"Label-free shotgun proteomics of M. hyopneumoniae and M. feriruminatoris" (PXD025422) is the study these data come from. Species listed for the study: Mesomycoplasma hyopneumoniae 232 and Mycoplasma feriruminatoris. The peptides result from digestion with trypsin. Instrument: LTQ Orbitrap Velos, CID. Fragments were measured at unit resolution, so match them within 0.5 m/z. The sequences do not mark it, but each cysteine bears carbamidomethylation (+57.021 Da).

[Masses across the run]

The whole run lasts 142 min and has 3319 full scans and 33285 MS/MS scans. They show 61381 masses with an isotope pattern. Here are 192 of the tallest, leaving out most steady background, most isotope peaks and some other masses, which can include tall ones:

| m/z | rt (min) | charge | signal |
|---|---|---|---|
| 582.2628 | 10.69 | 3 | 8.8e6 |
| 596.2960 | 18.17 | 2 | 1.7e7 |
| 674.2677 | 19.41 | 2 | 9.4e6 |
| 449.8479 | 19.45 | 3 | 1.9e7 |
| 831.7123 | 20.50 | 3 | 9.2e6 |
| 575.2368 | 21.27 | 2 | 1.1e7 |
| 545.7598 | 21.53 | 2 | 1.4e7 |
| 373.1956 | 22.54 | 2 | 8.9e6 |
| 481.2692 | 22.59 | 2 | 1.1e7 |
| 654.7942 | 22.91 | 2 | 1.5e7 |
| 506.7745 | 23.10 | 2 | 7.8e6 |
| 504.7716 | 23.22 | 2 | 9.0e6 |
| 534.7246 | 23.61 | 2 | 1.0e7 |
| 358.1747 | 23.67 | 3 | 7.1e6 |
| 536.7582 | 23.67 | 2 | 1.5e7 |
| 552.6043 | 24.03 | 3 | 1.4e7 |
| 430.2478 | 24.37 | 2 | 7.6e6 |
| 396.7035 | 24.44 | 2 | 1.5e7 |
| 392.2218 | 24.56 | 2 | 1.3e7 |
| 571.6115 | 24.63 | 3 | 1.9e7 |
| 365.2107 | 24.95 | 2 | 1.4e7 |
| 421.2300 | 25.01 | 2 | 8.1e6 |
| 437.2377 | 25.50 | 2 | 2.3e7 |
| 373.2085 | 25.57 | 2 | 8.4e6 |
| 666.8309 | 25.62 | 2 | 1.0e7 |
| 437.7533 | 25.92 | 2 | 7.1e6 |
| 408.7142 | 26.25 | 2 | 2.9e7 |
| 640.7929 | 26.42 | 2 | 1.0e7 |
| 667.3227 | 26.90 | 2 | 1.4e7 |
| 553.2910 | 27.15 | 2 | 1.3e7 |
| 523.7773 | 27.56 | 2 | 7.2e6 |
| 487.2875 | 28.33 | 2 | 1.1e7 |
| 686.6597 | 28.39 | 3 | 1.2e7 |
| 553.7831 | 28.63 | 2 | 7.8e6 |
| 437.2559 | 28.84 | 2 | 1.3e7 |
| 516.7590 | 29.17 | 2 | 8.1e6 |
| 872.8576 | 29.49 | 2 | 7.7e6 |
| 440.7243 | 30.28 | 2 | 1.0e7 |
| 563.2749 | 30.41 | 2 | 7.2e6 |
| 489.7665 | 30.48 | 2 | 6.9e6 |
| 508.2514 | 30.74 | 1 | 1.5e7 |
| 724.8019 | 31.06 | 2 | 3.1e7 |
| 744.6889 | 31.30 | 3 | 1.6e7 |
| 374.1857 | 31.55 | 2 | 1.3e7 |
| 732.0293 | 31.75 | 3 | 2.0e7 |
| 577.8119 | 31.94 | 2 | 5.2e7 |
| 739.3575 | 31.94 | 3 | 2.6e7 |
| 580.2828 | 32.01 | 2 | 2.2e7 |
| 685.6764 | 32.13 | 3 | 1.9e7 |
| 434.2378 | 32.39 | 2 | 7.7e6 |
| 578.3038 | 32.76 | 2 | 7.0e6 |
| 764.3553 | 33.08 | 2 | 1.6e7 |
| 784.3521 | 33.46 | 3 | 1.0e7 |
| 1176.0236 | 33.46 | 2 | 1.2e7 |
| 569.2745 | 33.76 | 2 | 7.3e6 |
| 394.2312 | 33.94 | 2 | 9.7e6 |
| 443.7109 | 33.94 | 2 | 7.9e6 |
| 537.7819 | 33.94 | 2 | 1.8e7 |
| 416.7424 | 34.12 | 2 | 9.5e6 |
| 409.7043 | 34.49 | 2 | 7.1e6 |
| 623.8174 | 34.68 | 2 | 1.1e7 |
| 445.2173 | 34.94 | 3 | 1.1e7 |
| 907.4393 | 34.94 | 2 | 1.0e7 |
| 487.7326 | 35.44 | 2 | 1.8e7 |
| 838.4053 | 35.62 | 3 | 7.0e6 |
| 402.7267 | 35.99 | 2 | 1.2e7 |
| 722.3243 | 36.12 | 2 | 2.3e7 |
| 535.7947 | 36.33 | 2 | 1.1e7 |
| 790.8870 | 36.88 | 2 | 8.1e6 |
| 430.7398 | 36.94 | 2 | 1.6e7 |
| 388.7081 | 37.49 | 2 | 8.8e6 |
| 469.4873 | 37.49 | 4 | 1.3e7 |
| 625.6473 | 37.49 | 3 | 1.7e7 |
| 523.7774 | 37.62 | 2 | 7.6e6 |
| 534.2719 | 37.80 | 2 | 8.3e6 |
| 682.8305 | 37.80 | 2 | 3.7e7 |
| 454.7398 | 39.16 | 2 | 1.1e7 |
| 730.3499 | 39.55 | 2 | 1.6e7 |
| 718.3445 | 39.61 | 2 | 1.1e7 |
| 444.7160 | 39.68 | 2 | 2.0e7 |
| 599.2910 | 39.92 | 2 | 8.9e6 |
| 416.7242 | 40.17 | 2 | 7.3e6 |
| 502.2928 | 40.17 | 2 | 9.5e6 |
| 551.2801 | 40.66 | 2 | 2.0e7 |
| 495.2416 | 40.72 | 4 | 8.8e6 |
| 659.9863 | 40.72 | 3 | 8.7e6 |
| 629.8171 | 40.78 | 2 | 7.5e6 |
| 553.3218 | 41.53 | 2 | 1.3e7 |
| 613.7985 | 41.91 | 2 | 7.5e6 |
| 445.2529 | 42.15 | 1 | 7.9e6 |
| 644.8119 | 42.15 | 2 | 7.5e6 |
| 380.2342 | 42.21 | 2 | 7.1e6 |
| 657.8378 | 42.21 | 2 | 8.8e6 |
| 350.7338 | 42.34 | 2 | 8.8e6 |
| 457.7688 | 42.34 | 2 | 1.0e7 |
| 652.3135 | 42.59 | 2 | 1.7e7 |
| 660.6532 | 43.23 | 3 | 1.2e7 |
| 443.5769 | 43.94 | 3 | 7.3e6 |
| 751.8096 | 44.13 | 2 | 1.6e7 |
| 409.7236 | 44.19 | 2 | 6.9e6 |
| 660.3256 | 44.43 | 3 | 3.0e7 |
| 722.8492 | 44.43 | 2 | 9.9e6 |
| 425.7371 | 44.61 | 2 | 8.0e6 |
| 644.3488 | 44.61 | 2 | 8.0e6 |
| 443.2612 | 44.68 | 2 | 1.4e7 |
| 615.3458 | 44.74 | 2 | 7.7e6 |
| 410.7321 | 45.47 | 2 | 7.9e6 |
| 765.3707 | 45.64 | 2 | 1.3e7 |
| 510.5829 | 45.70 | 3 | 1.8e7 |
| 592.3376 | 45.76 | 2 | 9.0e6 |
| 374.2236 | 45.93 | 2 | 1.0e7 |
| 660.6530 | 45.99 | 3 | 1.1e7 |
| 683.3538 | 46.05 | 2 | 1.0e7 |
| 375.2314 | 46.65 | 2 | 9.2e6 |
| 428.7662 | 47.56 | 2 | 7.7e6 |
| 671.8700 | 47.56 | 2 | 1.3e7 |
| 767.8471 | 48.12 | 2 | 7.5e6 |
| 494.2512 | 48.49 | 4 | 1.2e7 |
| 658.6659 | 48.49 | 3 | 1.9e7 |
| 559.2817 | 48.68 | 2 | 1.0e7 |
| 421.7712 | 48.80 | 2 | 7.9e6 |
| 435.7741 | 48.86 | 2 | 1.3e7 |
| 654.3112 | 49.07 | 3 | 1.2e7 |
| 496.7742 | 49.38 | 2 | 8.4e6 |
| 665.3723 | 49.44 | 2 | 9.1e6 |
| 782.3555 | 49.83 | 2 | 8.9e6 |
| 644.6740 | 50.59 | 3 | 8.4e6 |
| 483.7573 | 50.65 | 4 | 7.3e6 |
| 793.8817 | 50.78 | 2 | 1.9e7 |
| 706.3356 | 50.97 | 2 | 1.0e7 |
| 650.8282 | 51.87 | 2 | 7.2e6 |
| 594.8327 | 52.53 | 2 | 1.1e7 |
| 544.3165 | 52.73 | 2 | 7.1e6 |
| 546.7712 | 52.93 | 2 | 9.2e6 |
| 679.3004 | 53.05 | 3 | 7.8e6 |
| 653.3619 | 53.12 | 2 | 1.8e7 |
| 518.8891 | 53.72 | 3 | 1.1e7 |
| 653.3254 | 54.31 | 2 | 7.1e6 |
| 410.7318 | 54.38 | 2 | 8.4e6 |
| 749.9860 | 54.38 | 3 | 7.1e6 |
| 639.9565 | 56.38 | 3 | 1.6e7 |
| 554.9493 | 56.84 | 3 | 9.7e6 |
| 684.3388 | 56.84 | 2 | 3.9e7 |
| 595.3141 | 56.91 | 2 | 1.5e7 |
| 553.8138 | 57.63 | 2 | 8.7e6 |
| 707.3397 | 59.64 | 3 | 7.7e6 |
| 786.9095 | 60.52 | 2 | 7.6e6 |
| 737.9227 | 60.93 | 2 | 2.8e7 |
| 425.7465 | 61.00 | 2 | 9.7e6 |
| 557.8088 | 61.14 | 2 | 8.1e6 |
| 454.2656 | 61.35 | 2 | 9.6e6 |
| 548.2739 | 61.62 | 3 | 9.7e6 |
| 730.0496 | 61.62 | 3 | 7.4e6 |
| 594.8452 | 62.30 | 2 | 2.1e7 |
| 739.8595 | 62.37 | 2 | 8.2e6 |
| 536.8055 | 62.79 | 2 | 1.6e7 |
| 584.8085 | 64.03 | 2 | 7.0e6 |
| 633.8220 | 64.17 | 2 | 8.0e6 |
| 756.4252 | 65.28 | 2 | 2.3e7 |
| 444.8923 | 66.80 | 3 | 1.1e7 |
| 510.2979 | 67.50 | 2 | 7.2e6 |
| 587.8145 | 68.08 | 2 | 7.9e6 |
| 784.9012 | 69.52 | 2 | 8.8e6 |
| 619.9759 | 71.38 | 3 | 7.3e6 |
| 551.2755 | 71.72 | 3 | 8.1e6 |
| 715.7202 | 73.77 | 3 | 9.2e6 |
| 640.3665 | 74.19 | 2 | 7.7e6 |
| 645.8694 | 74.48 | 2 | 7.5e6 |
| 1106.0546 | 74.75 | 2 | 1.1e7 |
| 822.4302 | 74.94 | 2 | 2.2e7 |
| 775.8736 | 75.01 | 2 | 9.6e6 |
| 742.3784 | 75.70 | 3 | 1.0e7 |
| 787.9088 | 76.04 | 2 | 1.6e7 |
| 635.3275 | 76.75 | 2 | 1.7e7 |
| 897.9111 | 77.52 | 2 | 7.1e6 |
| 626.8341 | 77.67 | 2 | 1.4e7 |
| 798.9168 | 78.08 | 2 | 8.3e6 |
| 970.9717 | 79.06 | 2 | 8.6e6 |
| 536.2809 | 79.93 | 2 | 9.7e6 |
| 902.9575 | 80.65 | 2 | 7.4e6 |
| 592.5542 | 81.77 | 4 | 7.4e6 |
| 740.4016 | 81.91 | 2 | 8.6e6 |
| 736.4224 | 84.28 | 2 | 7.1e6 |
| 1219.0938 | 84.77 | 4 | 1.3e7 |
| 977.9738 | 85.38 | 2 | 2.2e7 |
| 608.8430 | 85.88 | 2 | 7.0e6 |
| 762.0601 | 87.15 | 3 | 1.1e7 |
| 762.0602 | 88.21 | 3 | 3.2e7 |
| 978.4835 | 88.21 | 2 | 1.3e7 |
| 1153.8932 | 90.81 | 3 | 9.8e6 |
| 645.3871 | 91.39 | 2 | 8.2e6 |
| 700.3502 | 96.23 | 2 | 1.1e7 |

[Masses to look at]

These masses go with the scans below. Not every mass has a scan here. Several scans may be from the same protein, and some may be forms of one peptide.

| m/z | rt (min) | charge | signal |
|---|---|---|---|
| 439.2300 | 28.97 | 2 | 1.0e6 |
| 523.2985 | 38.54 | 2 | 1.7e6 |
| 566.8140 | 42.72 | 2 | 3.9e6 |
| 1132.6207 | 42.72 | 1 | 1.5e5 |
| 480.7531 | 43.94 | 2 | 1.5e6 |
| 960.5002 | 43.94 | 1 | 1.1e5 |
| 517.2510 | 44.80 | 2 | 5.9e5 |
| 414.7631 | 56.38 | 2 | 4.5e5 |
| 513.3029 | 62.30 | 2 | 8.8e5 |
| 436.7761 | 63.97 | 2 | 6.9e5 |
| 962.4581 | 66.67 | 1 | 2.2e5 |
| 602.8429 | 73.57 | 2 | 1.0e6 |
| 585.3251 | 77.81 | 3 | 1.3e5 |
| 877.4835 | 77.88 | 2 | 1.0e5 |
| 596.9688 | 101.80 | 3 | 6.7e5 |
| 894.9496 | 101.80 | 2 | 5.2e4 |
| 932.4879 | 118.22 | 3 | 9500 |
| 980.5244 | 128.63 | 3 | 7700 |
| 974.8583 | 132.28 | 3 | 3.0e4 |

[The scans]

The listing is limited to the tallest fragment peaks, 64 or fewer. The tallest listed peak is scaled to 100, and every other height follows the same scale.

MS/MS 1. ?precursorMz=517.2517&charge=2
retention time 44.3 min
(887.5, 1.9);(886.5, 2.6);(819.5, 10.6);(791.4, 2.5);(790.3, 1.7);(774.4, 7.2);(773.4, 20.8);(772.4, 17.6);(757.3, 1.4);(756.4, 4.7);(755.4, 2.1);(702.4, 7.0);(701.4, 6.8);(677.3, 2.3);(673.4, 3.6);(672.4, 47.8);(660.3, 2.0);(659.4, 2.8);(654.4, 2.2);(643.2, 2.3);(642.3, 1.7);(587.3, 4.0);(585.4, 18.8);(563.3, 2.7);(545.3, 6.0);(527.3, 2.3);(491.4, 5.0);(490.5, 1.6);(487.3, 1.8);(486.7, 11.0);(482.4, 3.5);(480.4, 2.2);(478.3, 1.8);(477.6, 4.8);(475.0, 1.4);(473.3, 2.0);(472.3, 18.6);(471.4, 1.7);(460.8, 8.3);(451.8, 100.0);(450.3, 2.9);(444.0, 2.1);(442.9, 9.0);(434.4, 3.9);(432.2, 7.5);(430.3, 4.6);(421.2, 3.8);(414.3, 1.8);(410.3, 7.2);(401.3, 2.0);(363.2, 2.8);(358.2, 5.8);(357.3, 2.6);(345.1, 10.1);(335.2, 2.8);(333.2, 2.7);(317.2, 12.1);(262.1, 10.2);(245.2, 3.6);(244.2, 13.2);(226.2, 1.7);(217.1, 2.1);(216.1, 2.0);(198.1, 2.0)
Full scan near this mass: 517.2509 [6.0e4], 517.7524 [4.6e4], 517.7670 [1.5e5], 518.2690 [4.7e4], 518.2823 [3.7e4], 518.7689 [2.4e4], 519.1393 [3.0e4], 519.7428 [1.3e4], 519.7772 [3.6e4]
Proposed peptides: {"FNANDDLPK": 0.99}
Peak assignments: 244.2 = y2 | 262.1 = b2 | 333.2 = b3 | 357.3 = y3 | 472.3 = y4 | 473.3 = y4 isotope | 587.3 = y5 | 677.3 = b6 | 701.4 = y6 | 755.4 = y7-NH3 | 772.4 = y7 | 773.4 = b7-NH3 | 774.4 = b7-NH3 isotope | 790.3 = b7 | 886.5 = y8

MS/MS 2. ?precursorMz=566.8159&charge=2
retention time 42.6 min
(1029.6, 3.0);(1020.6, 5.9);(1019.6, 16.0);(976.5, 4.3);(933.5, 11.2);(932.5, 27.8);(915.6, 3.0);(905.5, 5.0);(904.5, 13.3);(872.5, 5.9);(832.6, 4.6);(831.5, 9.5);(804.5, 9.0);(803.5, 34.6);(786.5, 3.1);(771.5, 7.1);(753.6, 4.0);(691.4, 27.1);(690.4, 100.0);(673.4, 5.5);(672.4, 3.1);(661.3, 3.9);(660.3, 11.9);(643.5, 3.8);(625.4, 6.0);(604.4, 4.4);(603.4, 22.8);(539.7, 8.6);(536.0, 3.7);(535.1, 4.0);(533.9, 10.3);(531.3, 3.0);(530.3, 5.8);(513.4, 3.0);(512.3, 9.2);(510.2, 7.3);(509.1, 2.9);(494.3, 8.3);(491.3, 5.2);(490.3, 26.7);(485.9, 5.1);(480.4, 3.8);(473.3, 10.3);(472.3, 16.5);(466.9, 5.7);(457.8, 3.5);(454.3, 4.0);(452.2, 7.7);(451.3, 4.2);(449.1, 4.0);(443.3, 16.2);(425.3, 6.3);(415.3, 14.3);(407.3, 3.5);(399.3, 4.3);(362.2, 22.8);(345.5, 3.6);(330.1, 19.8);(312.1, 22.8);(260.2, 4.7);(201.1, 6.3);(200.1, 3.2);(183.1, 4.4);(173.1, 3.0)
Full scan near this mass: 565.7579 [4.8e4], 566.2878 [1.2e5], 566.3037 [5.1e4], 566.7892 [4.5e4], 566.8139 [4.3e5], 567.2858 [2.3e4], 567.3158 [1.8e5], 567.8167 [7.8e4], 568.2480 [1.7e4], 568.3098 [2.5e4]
Proposed peptides: {"ISEISIQSQK": 0.99}
Peak assignments: 173.1 = a2 | 183.1 = b2-H2O | 201.1 = b2 | 312.1 = b3-H2O | 330.1 = b3 | 362.2 = y3 | 415.3 = a4 | 425.3 = b4-H2O | 443.3 = b4 | 466.9 = y8^2+ | 472.3 = y4-H2O | 490.3 = y4 | 491.3 = y4 isotope | 512.3 = b5-H2O | 513.4 = b5-H2O isotope | 530.3 = b5 | 603.4 = y5 | 604.4 = y5 isotope | 625.4 = b6-H2O | 643.5 = b6 | 672.4 = y6-H2O | 673.4 = y6-NH3 | 690.4 = y6 | 691.4 = y6 isotope | 771.5 = b7 | 786.5 = y7-NH3 | 803.5 = y7 | 804.5 = y7 isotope | 915.6 = y8-NH3 | 932.5 = y8 | 933.5 = y8 isotope | 1019.6 = y9 | 1020.6 = y9 isotope

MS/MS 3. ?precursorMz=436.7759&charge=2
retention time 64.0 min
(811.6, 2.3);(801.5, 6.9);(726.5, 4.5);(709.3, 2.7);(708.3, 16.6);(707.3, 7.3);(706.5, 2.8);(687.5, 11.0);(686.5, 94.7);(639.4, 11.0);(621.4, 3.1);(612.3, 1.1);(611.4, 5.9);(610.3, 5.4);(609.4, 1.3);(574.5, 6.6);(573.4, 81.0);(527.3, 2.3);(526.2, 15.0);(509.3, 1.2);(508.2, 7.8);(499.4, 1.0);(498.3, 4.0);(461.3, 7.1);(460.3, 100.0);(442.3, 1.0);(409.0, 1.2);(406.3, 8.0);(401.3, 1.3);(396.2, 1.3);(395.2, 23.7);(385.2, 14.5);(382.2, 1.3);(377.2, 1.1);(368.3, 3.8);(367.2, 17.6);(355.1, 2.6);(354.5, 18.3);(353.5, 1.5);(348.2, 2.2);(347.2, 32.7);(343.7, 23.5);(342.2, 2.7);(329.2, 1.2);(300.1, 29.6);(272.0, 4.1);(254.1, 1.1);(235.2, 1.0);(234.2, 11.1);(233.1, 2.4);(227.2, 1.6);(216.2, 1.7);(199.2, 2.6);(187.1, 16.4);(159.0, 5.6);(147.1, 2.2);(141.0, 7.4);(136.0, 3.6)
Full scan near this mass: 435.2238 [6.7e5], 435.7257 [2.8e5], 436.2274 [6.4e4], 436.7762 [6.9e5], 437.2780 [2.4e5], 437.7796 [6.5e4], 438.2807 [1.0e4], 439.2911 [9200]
Proposed peptides: {"ADLLIISK": 0.99}
Peak assignments: 147.1 = y1 | 159.0 = a2 | 187.1 = b2 | 234.2 = y2 | 300.1 = b3 | 343.7 = y6^2+ | 347.2 = y3 | 385.2 = a4 | 395.2 = b4-H2O | 396.2 = b4-H2O isotope | 460.3 = y4 | 461.3 = y4 isotope | 498.3 = a5 | 508.2 = b5-H2O | 509.3 = b5-H2O isotope | 526.2 = b5 | 527.3 = b5 isotope | 573.4 = y5 | 574.5 = y5 isotope | 611.4 = a6 | 621.4 = b6-H2O | 639.4 = b6 | 686.5 = y6 | 687.5 = y6 isotope | 708.3 = b7-H2O | 709.3 = b7-H2O isotope | 726.5 = b7 | 801.5 = y7

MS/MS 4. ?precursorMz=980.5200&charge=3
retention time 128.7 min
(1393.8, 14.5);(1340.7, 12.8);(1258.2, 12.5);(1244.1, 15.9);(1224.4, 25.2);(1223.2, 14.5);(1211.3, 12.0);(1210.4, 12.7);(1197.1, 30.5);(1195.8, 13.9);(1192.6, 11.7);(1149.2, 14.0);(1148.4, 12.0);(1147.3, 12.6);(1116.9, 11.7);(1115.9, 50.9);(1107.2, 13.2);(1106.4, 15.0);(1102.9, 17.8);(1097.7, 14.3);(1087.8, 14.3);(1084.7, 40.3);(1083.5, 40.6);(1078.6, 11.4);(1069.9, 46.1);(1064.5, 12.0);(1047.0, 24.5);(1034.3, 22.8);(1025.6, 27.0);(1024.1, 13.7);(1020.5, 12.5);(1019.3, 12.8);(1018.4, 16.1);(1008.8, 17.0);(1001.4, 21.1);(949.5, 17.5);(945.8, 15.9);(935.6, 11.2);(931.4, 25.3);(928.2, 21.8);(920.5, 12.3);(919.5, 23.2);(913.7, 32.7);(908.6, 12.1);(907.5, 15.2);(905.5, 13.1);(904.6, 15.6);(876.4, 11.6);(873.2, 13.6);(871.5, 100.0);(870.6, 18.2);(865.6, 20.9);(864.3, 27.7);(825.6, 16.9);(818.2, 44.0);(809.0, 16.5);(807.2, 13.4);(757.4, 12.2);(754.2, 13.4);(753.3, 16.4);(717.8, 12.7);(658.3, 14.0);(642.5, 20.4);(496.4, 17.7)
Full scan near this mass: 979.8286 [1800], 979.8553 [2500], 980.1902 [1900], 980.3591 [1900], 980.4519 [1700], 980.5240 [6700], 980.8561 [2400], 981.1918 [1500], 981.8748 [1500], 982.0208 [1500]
Proposed peptides: {"KLAFISALSQLAQNQQILVNDFSM(+15.99)NK with an M+2 precursor": 0.35, "KLAFISALSQLAQN(+0.98)QQILVNDFSM(+15.99)NK with an M+1 precursor": 0.10}
Peak assignments for the leading candidate: 642.5 = y5 | 757.4 = y6 | 871.5 = y7 | 913.7 = b9-H2O | 928.2 = b17^2+ | 1034.3 = b19^2+ | 1083.5 = y9 | 1197.1 = y10 | 1244.1 = b12

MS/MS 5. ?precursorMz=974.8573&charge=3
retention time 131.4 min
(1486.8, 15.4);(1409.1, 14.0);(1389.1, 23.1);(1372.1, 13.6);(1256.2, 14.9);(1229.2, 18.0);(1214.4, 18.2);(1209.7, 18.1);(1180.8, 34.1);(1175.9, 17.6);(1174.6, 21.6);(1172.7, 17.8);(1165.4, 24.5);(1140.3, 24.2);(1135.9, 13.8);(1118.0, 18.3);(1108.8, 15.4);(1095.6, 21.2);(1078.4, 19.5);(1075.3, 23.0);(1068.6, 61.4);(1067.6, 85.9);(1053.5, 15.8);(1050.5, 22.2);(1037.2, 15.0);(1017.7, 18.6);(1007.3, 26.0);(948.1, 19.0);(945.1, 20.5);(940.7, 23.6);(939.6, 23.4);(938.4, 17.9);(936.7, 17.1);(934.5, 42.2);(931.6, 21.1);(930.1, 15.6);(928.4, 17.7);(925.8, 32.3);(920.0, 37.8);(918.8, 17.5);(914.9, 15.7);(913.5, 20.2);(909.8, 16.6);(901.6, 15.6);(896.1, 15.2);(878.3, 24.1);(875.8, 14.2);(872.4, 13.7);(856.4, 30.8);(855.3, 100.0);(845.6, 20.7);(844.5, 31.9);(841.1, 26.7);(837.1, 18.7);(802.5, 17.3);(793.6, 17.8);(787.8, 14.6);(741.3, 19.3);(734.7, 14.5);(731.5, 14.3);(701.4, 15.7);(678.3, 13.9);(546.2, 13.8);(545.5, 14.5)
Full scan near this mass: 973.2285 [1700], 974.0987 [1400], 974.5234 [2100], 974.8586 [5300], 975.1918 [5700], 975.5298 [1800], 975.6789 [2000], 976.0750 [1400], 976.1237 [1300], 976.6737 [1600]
Proposed peptides: {"KLAFISALSQLAQN(+0.98)QQILVNDFSMNK": 0.45, "KLAFISALSQLAQNQQILVNDFSMNK with an M+1 precursor": 0.25, "KLAFISALSQLAQ(+0.98)NQQILVNDFSMNK": 0.05}
Peak assignments for the leading candidate: 731.5 = b7 | 741.3 = y6 | 844.5 = b8 | 845.6 = b8 isotope | 855.3 = y7 | 856.4 = y7 isotope | 872.4 = b16^2+ | 913.5 = b9-H2O | 920.0 = b17-H2O^2+ or b17-NH3^2+ | 928.4 = b17^2+ | 931.6 = b9 | 1050.5 = y9-NH3 | 1067.6 = y9 | 1068.6 = y9 isotope | 1140.3 = b21-H2O^2+ | 1172.7 = b11 | 1175.9 = y21^2+ | 1180.8 = y10 | 1486.8 = b14

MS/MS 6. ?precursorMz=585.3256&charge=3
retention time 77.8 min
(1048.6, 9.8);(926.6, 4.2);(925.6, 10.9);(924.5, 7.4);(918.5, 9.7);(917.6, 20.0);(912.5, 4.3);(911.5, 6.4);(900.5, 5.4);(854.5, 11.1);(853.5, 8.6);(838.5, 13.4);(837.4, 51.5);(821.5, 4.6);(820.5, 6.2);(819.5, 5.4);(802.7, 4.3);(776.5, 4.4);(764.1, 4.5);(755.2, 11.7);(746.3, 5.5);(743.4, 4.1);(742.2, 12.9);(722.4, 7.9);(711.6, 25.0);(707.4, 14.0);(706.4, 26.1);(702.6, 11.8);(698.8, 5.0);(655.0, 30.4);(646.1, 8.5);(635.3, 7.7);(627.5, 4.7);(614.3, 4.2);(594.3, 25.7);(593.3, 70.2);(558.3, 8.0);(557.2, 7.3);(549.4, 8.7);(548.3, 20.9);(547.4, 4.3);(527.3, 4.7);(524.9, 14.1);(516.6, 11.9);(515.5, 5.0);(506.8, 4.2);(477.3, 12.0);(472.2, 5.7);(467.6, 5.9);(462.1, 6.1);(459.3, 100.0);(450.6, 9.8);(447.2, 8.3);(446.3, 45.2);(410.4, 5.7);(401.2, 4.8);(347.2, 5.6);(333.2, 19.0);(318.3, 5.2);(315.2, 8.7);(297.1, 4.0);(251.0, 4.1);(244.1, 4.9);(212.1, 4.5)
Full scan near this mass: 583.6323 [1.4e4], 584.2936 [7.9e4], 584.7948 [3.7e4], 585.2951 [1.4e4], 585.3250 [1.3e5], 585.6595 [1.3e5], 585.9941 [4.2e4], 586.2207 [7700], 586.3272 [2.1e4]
Proposed peptides: {"HILIASSDPNLFLSAR": 0.99}
Peak assignments: 251.0 = b2 | 297.1 = y5^2+ | 315.2 = y3-H2O | 318.3 = b6^2+ | 333.2 = y3 | 446.3 = y4 | 447.2 = y4 isotope | 459.3 = y8^2+ or b4-H2O | 477.3 = b4 | 524.9 = b10^2+ | 548.3 = b5 | 549.4 = b5 isotope | 593.3 = y5 | 594.3 = y5 isotope | 635.3 = b6 | 655.0 = b12^2+ | 702.6 = b13-H2O^2+ | 706.4 = y6 | 707.4 = y6 isotope | 711.6 = b13^2+ | 722.4 = b7 | 755.2 = b14^2+ | 820.5 = y7 | 837.4 = b8 | 838.5 = b8 isotope | 900.5 = y8-NH3 | 917.6 = y8 | 918.5 = y8 isotope | 1048.6 = b10

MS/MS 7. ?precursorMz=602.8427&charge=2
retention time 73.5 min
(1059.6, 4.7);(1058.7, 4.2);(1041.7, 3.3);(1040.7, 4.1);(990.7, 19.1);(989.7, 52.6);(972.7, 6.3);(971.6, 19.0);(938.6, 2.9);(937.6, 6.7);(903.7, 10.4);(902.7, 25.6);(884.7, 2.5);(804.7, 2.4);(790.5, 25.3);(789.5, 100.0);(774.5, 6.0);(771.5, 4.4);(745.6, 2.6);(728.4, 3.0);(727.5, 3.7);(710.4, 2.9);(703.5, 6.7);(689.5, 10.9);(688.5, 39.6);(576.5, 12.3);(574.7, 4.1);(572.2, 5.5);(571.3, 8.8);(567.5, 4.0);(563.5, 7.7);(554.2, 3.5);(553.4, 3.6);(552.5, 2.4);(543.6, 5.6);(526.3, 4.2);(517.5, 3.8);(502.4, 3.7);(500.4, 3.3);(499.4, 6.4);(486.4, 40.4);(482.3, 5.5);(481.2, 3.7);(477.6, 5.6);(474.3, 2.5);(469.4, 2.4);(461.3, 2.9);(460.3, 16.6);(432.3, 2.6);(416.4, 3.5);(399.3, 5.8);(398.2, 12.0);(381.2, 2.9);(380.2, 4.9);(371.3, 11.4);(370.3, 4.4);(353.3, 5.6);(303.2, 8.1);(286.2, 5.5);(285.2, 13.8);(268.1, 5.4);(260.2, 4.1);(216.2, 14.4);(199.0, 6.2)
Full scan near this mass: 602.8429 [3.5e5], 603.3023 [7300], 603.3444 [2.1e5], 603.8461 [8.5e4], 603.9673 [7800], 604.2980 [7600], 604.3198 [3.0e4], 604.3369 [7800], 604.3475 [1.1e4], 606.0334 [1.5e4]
Proposed peptides: {"TNSLTVESLIK": 0.99}
Peak assignments: 199.0 = b2-NH3 | 216.2 = b2 | 260.2 = y2 | 285.2 = b3-H2O | 303.2 = b3 | 398.2 = b4-H2O | 416.4 = b4 | 460.3 = y4 | 461.3 = y4 isotope | 486.4 = y9-H2O^2+ | 499.4 = b5-H2O | 517.5 = b5 | 552.5 = y10^2+ | 571.3 = y5-H2O | 688.5 = y6 | 689.5 = y6 isotope | 771.5 = y7-H2O | 789.5 = y7 | 790.5 = y7 isotope | 884.7 = y8-H2O | 902.7 = y8 | 903.7 = y8 isotope | 971.6 = y9-H2O | 989.7 = y9 | 990.7 = y9 isotope | 1058.7 = b10

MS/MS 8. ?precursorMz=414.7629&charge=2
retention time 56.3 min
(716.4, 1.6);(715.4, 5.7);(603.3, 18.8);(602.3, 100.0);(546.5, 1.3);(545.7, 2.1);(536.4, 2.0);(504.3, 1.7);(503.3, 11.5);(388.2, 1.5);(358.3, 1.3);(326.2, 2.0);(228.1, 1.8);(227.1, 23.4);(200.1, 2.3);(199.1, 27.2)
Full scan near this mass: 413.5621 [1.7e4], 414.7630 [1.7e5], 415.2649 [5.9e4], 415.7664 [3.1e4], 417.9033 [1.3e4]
Proposed peptides: {"LLVDQLK": 0.99}
Peak assignments: 199.1 = a2 | 227.1 = b2 | 326.2 = b3 | 388.2 = y3 | 503.3 = y4 | 504.3 = y4 isotope | 602.3 = y5 | 603.3 = y5 isotope | 715.4 = y6 | 716.4 = y6 isotope

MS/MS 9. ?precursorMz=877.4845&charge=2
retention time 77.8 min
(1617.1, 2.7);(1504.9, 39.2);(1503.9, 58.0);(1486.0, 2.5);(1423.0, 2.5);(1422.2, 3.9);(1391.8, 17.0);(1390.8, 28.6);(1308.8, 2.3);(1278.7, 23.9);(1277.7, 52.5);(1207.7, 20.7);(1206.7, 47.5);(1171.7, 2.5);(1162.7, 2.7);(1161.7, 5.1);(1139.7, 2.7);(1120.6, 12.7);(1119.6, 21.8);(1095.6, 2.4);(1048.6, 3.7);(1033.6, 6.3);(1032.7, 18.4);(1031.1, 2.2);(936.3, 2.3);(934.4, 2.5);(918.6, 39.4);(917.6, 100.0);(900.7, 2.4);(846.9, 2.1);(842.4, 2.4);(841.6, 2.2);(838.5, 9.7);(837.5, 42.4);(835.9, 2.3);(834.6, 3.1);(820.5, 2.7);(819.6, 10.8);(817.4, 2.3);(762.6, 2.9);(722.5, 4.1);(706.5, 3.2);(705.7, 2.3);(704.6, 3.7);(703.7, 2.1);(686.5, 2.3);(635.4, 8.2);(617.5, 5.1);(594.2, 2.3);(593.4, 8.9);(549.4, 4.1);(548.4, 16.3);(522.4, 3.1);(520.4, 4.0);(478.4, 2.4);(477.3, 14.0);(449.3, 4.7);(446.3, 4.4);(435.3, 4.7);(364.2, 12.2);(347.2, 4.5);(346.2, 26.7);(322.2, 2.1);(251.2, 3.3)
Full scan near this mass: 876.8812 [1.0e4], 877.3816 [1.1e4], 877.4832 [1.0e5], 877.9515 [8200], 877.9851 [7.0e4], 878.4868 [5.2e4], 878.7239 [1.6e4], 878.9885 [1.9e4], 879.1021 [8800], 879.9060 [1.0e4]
The same neutral mass as scan 6, in a different charge state and at about the same time. Recurring here: scan 6's b6, b7, b8, b10, y4, y5, y6 and y8.
Proposed peptides: {"HILIASSDPNLFLSAR": 0.99}
Peak assignments: 251.2 = b2 | 346.2 = b3-H2O | 364.2 = b3 | 446.3 = y4 | 449.3 = a4 | 477.3 = b4 | 478.4 = b4 isotope | 520.4 = a5 | 548.4 = b5 | 549.4 = b5 isotope | 593.4 = y5 | 594.2 = y5 isotope | 617.5 = b6-H2O | 635.4 = b6 | 704.6 = b7-H2O | 706.5 = y6 | 722.5 = b7 | 819.6 = b8-H2O | 837.5 = b8 | 838.5 = b8 isotope | 917.6 = y8 | 918.6 = y8 isotope | 934.4 = b9 | 1032.7 = y9 | 1033.6 = y9 isotope | 1048.6 = b10 | 1119.6 = y10 | 1120.6 = y10 isotope | 1161.7 = b11 | 1162.7 = b11 isotope | 1206.7 = y11 | 1207.7 = y11 isotope | 1277.7 = y12 | 1278.7 = y12 isotope | 1308.8 = b12 | 1390.8 = y13 | 1391.8 = y13 isotope | 1486.0 = y14-H2O | 1503.9 = y14 | 1504.9 = y14 isotope | 1617.1 = y15

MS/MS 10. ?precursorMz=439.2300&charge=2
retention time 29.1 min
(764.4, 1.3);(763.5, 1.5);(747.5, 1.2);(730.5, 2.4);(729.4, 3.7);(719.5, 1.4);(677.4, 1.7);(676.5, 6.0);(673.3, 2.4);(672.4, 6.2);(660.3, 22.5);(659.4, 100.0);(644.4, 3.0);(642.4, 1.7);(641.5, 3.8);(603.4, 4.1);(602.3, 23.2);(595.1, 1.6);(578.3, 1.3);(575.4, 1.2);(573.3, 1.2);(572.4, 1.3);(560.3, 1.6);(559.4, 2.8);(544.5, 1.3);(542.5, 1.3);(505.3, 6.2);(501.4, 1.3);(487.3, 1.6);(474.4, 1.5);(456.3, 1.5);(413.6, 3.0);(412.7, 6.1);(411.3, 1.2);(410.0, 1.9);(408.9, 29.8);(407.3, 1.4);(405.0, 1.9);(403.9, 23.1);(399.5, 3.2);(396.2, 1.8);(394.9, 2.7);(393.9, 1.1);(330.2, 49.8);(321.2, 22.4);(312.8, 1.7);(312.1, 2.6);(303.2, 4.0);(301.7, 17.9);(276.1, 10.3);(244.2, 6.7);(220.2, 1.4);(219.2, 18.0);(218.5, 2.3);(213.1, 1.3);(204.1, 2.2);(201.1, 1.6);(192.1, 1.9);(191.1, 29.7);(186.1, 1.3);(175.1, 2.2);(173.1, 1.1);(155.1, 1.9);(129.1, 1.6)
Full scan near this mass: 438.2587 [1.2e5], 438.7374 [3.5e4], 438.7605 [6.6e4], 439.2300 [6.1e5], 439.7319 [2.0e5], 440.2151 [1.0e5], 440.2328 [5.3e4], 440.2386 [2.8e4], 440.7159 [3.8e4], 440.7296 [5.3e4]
Proposed peptides: {"AFGPTTQR": 0.95}
Peak assignments: 175.1 = y1 | 191.1 = a2 | 219.2 = b2 | 276.1 = b3 | 301.7 = y5^2+ | 303.2 = y2 | 321.2 = y6-H2O^2+ | 330.2 = y6^2+ | 403.9 = y7^2+ | 505.3 = y4 | 602.3 = y5 | 603.4 = y5 isotope | 641.5 = y6-H2O | 642.4 = y6-H2O isotope | 659.4 = y6 | 660.3 = y6 isotope

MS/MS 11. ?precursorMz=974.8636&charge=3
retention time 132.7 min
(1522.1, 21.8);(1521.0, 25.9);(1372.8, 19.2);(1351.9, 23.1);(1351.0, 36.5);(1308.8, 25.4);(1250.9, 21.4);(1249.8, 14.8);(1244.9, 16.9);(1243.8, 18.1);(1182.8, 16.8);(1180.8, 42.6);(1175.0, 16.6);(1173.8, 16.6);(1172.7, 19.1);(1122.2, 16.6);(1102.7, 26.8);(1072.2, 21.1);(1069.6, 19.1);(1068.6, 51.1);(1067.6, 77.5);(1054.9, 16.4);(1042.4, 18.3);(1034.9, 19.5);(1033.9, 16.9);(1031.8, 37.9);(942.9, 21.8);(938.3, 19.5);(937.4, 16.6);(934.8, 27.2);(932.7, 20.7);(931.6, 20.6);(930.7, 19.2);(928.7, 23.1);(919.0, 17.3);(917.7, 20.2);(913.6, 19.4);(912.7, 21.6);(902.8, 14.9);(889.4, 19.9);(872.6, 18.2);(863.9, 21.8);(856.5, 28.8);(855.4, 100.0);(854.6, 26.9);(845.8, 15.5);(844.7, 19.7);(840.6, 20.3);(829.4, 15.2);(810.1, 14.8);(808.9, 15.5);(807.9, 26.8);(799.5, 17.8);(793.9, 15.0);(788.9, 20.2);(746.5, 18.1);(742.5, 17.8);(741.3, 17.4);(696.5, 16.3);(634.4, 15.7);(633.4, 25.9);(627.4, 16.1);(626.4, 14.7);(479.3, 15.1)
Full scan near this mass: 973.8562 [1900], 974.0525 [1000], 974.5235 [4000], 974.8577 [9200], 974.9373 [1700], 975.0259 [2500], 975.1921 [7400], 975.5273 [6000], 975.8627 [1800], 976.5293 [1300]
Proposed peptides: {"KLAFISALSQLAQNQQILVNDFSMNK with an M+1 precursor": 0.50, "KLAFISALSQLAQ(+0.98)NQQILVNDFSMNK": 0.15, "KLAFISALSQLAQN(+0.98)QQILVNDFSMNK": 0.15}
Peak assignments for the leading candidate: 479.3 = y4 | 626.4 = y5 | 741.3 = y6 | 807.9 = b15^2+ | 844.7 = b8 | 855.4 = y7 | 856.5 = y7 isotope | 931.6 = b9 | 1067.6 = y9 | 1068.6 = y9 isotope | 1172.7 = b11 | 1173.8 = b11 isotope | 1180.8 = y10 | 1243.8 = b12 | 1244.9 = b12 isotope | 1308.8 = y11

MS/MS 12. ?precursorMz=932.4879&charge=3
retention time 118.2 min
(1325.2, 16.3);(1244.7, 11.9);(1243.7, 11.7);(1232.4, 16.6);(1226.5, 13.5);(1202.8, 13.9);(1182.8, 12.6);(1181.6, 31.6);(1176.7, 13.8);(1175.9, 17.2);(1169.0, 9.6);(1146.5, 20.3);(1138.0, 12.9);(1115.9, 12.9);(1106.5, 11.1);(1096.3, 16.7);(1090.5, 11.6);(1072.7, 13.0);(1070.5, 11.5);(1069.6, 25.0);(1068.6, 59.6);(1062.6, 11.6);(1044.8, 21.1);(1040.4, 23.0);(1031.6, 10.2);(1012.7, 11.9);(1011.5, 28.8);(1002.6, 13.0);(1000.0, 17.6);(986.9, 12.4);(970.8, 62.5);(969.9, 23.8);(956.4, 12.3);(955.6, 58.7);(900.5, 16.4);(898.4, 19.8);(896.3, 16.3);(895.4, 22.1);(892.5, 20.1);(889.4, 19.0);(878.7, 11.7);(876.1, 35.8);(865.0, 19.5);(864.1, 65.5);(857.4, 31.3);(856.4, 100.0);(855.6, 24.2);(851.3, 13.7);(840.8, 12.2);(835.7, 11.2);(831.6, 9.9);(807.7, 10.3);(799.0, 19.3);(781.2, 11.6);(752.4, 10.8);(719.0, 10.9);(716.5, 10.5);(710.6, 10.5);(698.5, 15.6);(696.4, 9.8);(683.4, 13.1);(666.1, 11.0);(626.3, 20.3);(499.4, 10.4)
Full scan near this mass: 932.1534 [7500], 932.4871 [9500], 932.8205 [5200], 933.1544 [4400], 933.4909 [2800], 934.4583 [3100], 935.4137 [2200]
Proposed peptides: {"LAFISALSQLAQNQQILVN(+0.98)DFSMNK with an M+1 precursor": 0.75, "LAFISALSQLAQN(+0.98)QQILVN(+0.98)DFSMNK": 0.05}
Peak assignments for the leading candidate: 626.3 = y5 | 698.5 = b7-H2O | 716.5 = b7 | 807.7 = b15^2+ | 840.8 = y14^2+ | 856.4 = y7 | 857.4 = y7 isotope | 864.1 = b16^2+ | 876.1 = y15^2+ | 955.6 = y8 | 956.4 = y8 isotope | 1040.4 = y18^2+ | 1044.8 = b10 | 1068.6 = y9 | 1069.6 = y9 isotope | 1175.9 = y21^2+ | 1181.6 = y10 | 1182.8 = y10 isotope | 1232.4 = y22^2+ | 1243.7 = b12

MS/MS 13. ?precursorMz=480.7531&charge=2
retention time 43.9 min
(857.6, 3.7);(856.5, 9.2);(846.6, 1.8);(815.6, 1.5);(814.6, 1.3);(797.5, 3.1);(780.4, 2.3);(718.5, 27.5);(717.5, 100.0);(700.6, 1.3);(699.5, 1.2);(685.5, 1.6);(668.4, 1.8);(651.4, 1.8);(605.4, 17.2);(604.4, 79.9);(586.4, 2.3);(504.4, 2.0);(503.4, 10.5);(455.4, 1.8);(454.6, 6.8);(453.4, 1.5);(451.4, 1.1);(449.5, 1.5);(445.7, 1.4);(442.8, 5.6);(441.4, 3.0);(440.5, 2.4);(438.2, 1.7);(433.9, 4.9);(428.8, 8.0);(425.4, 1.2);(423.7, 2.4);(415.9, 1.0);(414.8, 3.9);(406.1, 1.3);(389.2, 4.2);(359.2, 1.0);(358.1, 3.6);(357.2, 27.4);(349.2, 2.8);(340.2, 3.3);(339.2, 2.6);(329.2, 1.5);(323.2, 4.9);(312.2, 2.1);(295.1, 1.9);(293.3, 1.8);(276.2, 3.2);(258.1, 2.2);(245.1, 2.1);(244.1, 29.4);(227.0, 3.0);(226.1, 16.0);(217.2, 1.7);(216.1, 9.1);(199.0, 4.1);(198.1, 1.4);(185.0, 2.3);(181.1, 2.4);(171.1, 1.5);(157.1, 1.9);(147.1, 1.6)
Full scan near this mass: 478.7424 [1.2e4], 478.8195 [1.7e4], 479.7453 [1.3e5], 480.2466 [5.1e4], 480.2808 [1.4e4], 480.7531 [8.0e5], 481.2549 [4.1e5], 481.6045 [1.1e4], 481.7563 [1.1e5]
Proposed peptides: {"NEITNLEK": 0.99}
Peak assignments: 216.1 = a2 | 226.1 = b2-H2O | 244.1 = b2 | 258.1 = y2-H2O | 276.2 = y2 | 339.2 = b3-H2O | 340.2 = b3-NH3 | 357.2 = b3 | 358.1 = b3 isotope | 389.2 = y3 | 503.4 = y4 | 504.4 = y4 isotope | 586.4 = y5-H2O | 604.4 = y5 | 605.4 = y5 isotope | 717.5 = y6 | 718.5 = y6 isotope | 797.5 = b7-NH3

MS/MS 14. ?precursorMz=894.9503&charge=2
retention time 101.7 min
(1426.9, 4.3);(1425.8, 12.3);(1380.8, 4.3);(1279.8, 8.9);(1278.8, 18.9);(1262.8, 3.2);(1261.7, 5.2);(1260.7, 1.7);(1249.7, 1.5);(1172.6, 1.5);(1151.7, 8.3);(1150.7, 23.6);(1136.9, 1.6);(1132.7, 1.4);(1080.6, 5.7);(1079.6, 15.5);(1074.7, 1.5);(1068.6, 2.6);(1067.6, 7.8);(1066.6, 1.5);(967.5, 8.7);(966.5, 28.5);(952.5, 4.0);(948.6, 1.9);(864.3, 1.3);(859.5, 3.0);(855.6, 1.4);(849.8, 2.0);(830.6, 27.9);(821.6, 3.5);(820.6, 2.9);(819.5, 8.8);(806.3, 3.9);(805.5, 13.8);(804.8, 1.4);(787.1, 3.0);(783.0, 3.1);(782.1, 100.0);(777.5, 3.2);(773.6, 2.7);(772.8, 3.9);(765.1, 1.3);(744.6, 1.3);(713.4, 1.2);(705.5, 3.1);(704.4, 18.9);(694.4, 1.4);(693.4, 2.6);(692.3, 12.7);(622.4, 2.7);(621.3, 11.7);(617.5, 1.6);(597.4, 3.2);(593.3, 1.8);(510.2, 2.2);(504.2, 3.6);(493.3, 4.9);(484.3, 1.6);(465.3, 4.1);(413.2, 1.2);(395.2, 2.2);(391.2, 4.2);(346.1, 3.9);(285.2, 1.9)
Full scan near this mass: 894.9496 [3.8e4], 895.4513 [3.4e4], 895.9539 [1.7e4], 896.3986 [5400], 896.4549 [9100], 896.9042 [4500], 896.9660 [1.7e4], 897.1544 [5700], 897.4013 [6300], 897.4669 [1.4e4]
Proposed peptides: {"EPHFQAIFDSILSER": 0.99}
Peak assignments: 346.1 = b3-H2O | 391.2 = y3 | 493.3 = b4-H2O | 504.2 = y4 | 621.3 = b5-H2O | 692.3 = b6-H2O | 704.4 = y6 | 705.5 = y6 isotope | 782.1 = y13^2+ | 805.5 = b7-H2O | 806.3 = b7-H2O isotope | 819.5 = y7 | 820.6 = y7 isotope | 830.6 = y14^2+ | 948.6 = y8-H2O | 952.5 = b8-H2O | 966.5 = y8 | 967.5 = y8 isotope | 1067.6 = b9-H2O | 1079.6 = y9 | 1080.6 = y9 isotope | 1150.7 = y10 | 1151.7 = y10 isotope | 1172.6 = b10 | 1260.7 = y11-H2O | 1261.7 = y11-NH3 | 1262.8 = y11-NH3 isotope | 1278.8 = y11 | 1279.8 = y11 isotope | 1380.8 = b12-H2O | 1425.8 = y12 | 1426.9 = y12 isotope

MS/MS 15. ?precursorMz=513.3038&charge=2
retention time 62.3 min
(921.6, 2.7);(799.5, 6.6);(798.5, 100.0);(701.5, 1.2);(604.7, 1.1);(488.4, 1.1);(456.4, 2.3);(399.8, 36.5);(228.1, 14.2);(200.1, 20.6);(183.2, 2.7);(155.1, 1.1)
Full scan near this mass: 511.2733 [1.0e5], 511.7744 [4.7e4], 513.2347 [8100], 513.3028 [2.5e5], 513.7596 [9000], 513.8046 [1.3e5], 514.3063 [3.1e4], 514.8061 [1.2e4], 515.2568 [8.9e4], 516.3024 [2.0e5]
Proposed peptides: {"NLPNVELVK": 0.99}
Peak assignments: 200.1 = a2 | 228.1 = b2 | 399.8 = y7^2+ | 456.4 = y8^2+ | 488.4 = y4 | 701.5 = y6 | 798.5 = y7 | 799.5 = y7 isotope

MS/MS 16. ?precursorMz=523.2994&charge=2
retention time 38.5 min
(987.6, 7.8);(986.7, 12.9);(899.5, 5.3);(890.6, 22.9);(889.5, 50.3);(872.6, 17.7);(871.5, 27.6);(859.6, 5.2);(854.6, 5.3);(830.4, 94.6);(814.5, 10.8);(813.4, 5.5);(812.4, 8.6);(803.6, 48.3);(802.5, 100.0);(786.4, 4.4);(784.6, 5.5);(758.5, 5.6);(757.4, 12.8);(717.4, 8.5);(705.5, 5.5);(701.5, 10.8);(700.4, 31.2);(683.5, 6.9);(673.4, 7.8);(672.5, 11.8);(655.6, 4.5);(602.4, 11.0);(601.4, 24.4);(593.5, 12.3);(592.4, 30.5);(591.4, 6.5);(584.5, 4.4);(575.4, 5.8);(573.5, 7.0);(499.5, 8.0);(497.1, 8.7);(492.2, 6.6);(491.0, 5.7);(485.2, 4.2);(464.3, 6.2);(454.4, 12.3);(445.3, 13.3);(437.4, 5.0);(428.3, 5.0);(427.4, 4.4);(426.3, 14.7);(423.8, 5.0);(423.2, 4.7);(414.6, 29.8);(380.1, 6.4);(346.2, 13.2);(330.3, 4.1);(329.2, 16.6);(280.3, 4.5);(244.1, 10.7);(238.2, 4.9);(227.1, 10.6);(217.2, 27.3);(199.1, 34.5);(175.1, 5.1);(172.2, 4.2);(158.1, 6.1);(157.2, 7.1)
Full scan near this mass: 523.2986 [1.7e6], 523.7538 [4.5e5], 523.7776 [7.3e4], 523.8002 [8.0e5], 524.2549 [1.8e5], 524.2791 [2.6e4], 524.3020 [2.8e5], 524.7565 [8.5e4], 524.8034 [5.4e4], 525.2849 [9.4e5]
Proposed peptides: {"RSPIFVGGGR": 0.99}
Peak assignments: 157.2 = y1-H2O | 175.1 = y1 | 227.1 = b2-NH3 | 244.1 = b2 | 329.2 = y4-NH3 | 346.2 = y4 | 426.3 = a4 | 428.3 = y5-NH3 | 437.4 = b4-NH3 | 445.3 = y5 | 454.4 = b4 | 573.5 = a5 | 575.4 = y6-NH3 | 584.5 = b5-NH3 | 592.4 = y6 | 593.5 = y6 isotope | 601.4 = b5 | 602.4 = b5 isotope | 672.5 = a6 | 683.5 = b6-NH3 | 700.4 = b6 | 701.5 = b6 isotope | 705.5 = y7 | 757.4 = b7 | 758.5 = b7 isotope | 802.5 = y8 | 803.6 = y8 isotope | 814.5 = b8 | 871.5 = b9 | 889.5 = y9 | 890.6 = y9 isotope

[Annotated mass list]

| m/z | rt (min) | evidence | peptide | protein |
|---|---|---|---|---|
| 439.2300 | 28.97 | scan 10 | AFGPTTQR | rplD |
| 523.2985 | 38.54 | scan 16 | RSPIFVGGGR | rplD |
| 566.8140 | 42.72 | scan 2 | ISEISIQSQK | rplD |
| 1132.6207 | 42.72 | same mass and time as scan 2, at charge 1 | ISEISIQSQK | rplD |
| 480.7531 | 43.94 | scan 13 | NEITNLEK | rplD |
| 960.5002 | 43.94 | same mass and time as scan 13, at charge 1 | NEITNLEK | rplD |
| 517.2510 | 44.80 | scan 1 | FNANDDLPK | rplD |
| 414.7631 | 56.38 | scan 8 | LLVDQLK | rplD |
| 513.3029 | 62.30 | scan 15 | NLPNVELVK | rplD |
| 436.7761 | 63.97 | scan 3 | ADLLIISK | rplD |
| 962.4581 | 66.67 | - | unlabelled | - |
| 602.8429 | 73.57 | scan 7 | TNSLTVESLIK | rplD |
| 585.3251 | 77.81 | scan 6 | HILIASSDPNLFLSAR | rplD |
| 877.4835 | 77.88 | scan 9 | HILIASSDPNLFLSAR | rplD |
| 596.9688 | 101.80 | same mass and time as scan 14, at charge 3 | EPHFQAIFDSILSER | rplD |
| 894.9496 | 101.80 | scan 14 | EPHFQAIFDSILSER | rplD |
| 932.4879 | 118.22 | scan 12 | LAFISALSQLAQNQQILVN(+0.98)DFSMNK with an M+1 precursor (uncertain) | rplD |
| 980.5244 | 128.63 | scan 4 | KLAFISALSQLAQNQQILVNDFSM(+15.99)NK with an M+2 precursor (only a guess) | rplD, if the peptide is right |
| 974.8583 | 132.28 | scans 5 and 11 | KLAFISALSQLAQNQQILVNDFSMNK with an M+1 precursor (uncertain) | rplD, if the peptide is right |

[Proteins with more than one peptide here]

- Scans 1, 2, 3, 6, 7, 8, 9, 10, 12, 13, 14, 15 and 16: 12 peptides of Large ribosomal subunit protein uL4 (rplD, Q601L4, Mesomycoplasma hyopneumoniae). These scans cover residues 4-13, 20-28, 35-49, 87-104, 117-141, 146-152 and 161-212 of its 214 residues. Scans 4, 5 and 11 may belong here too.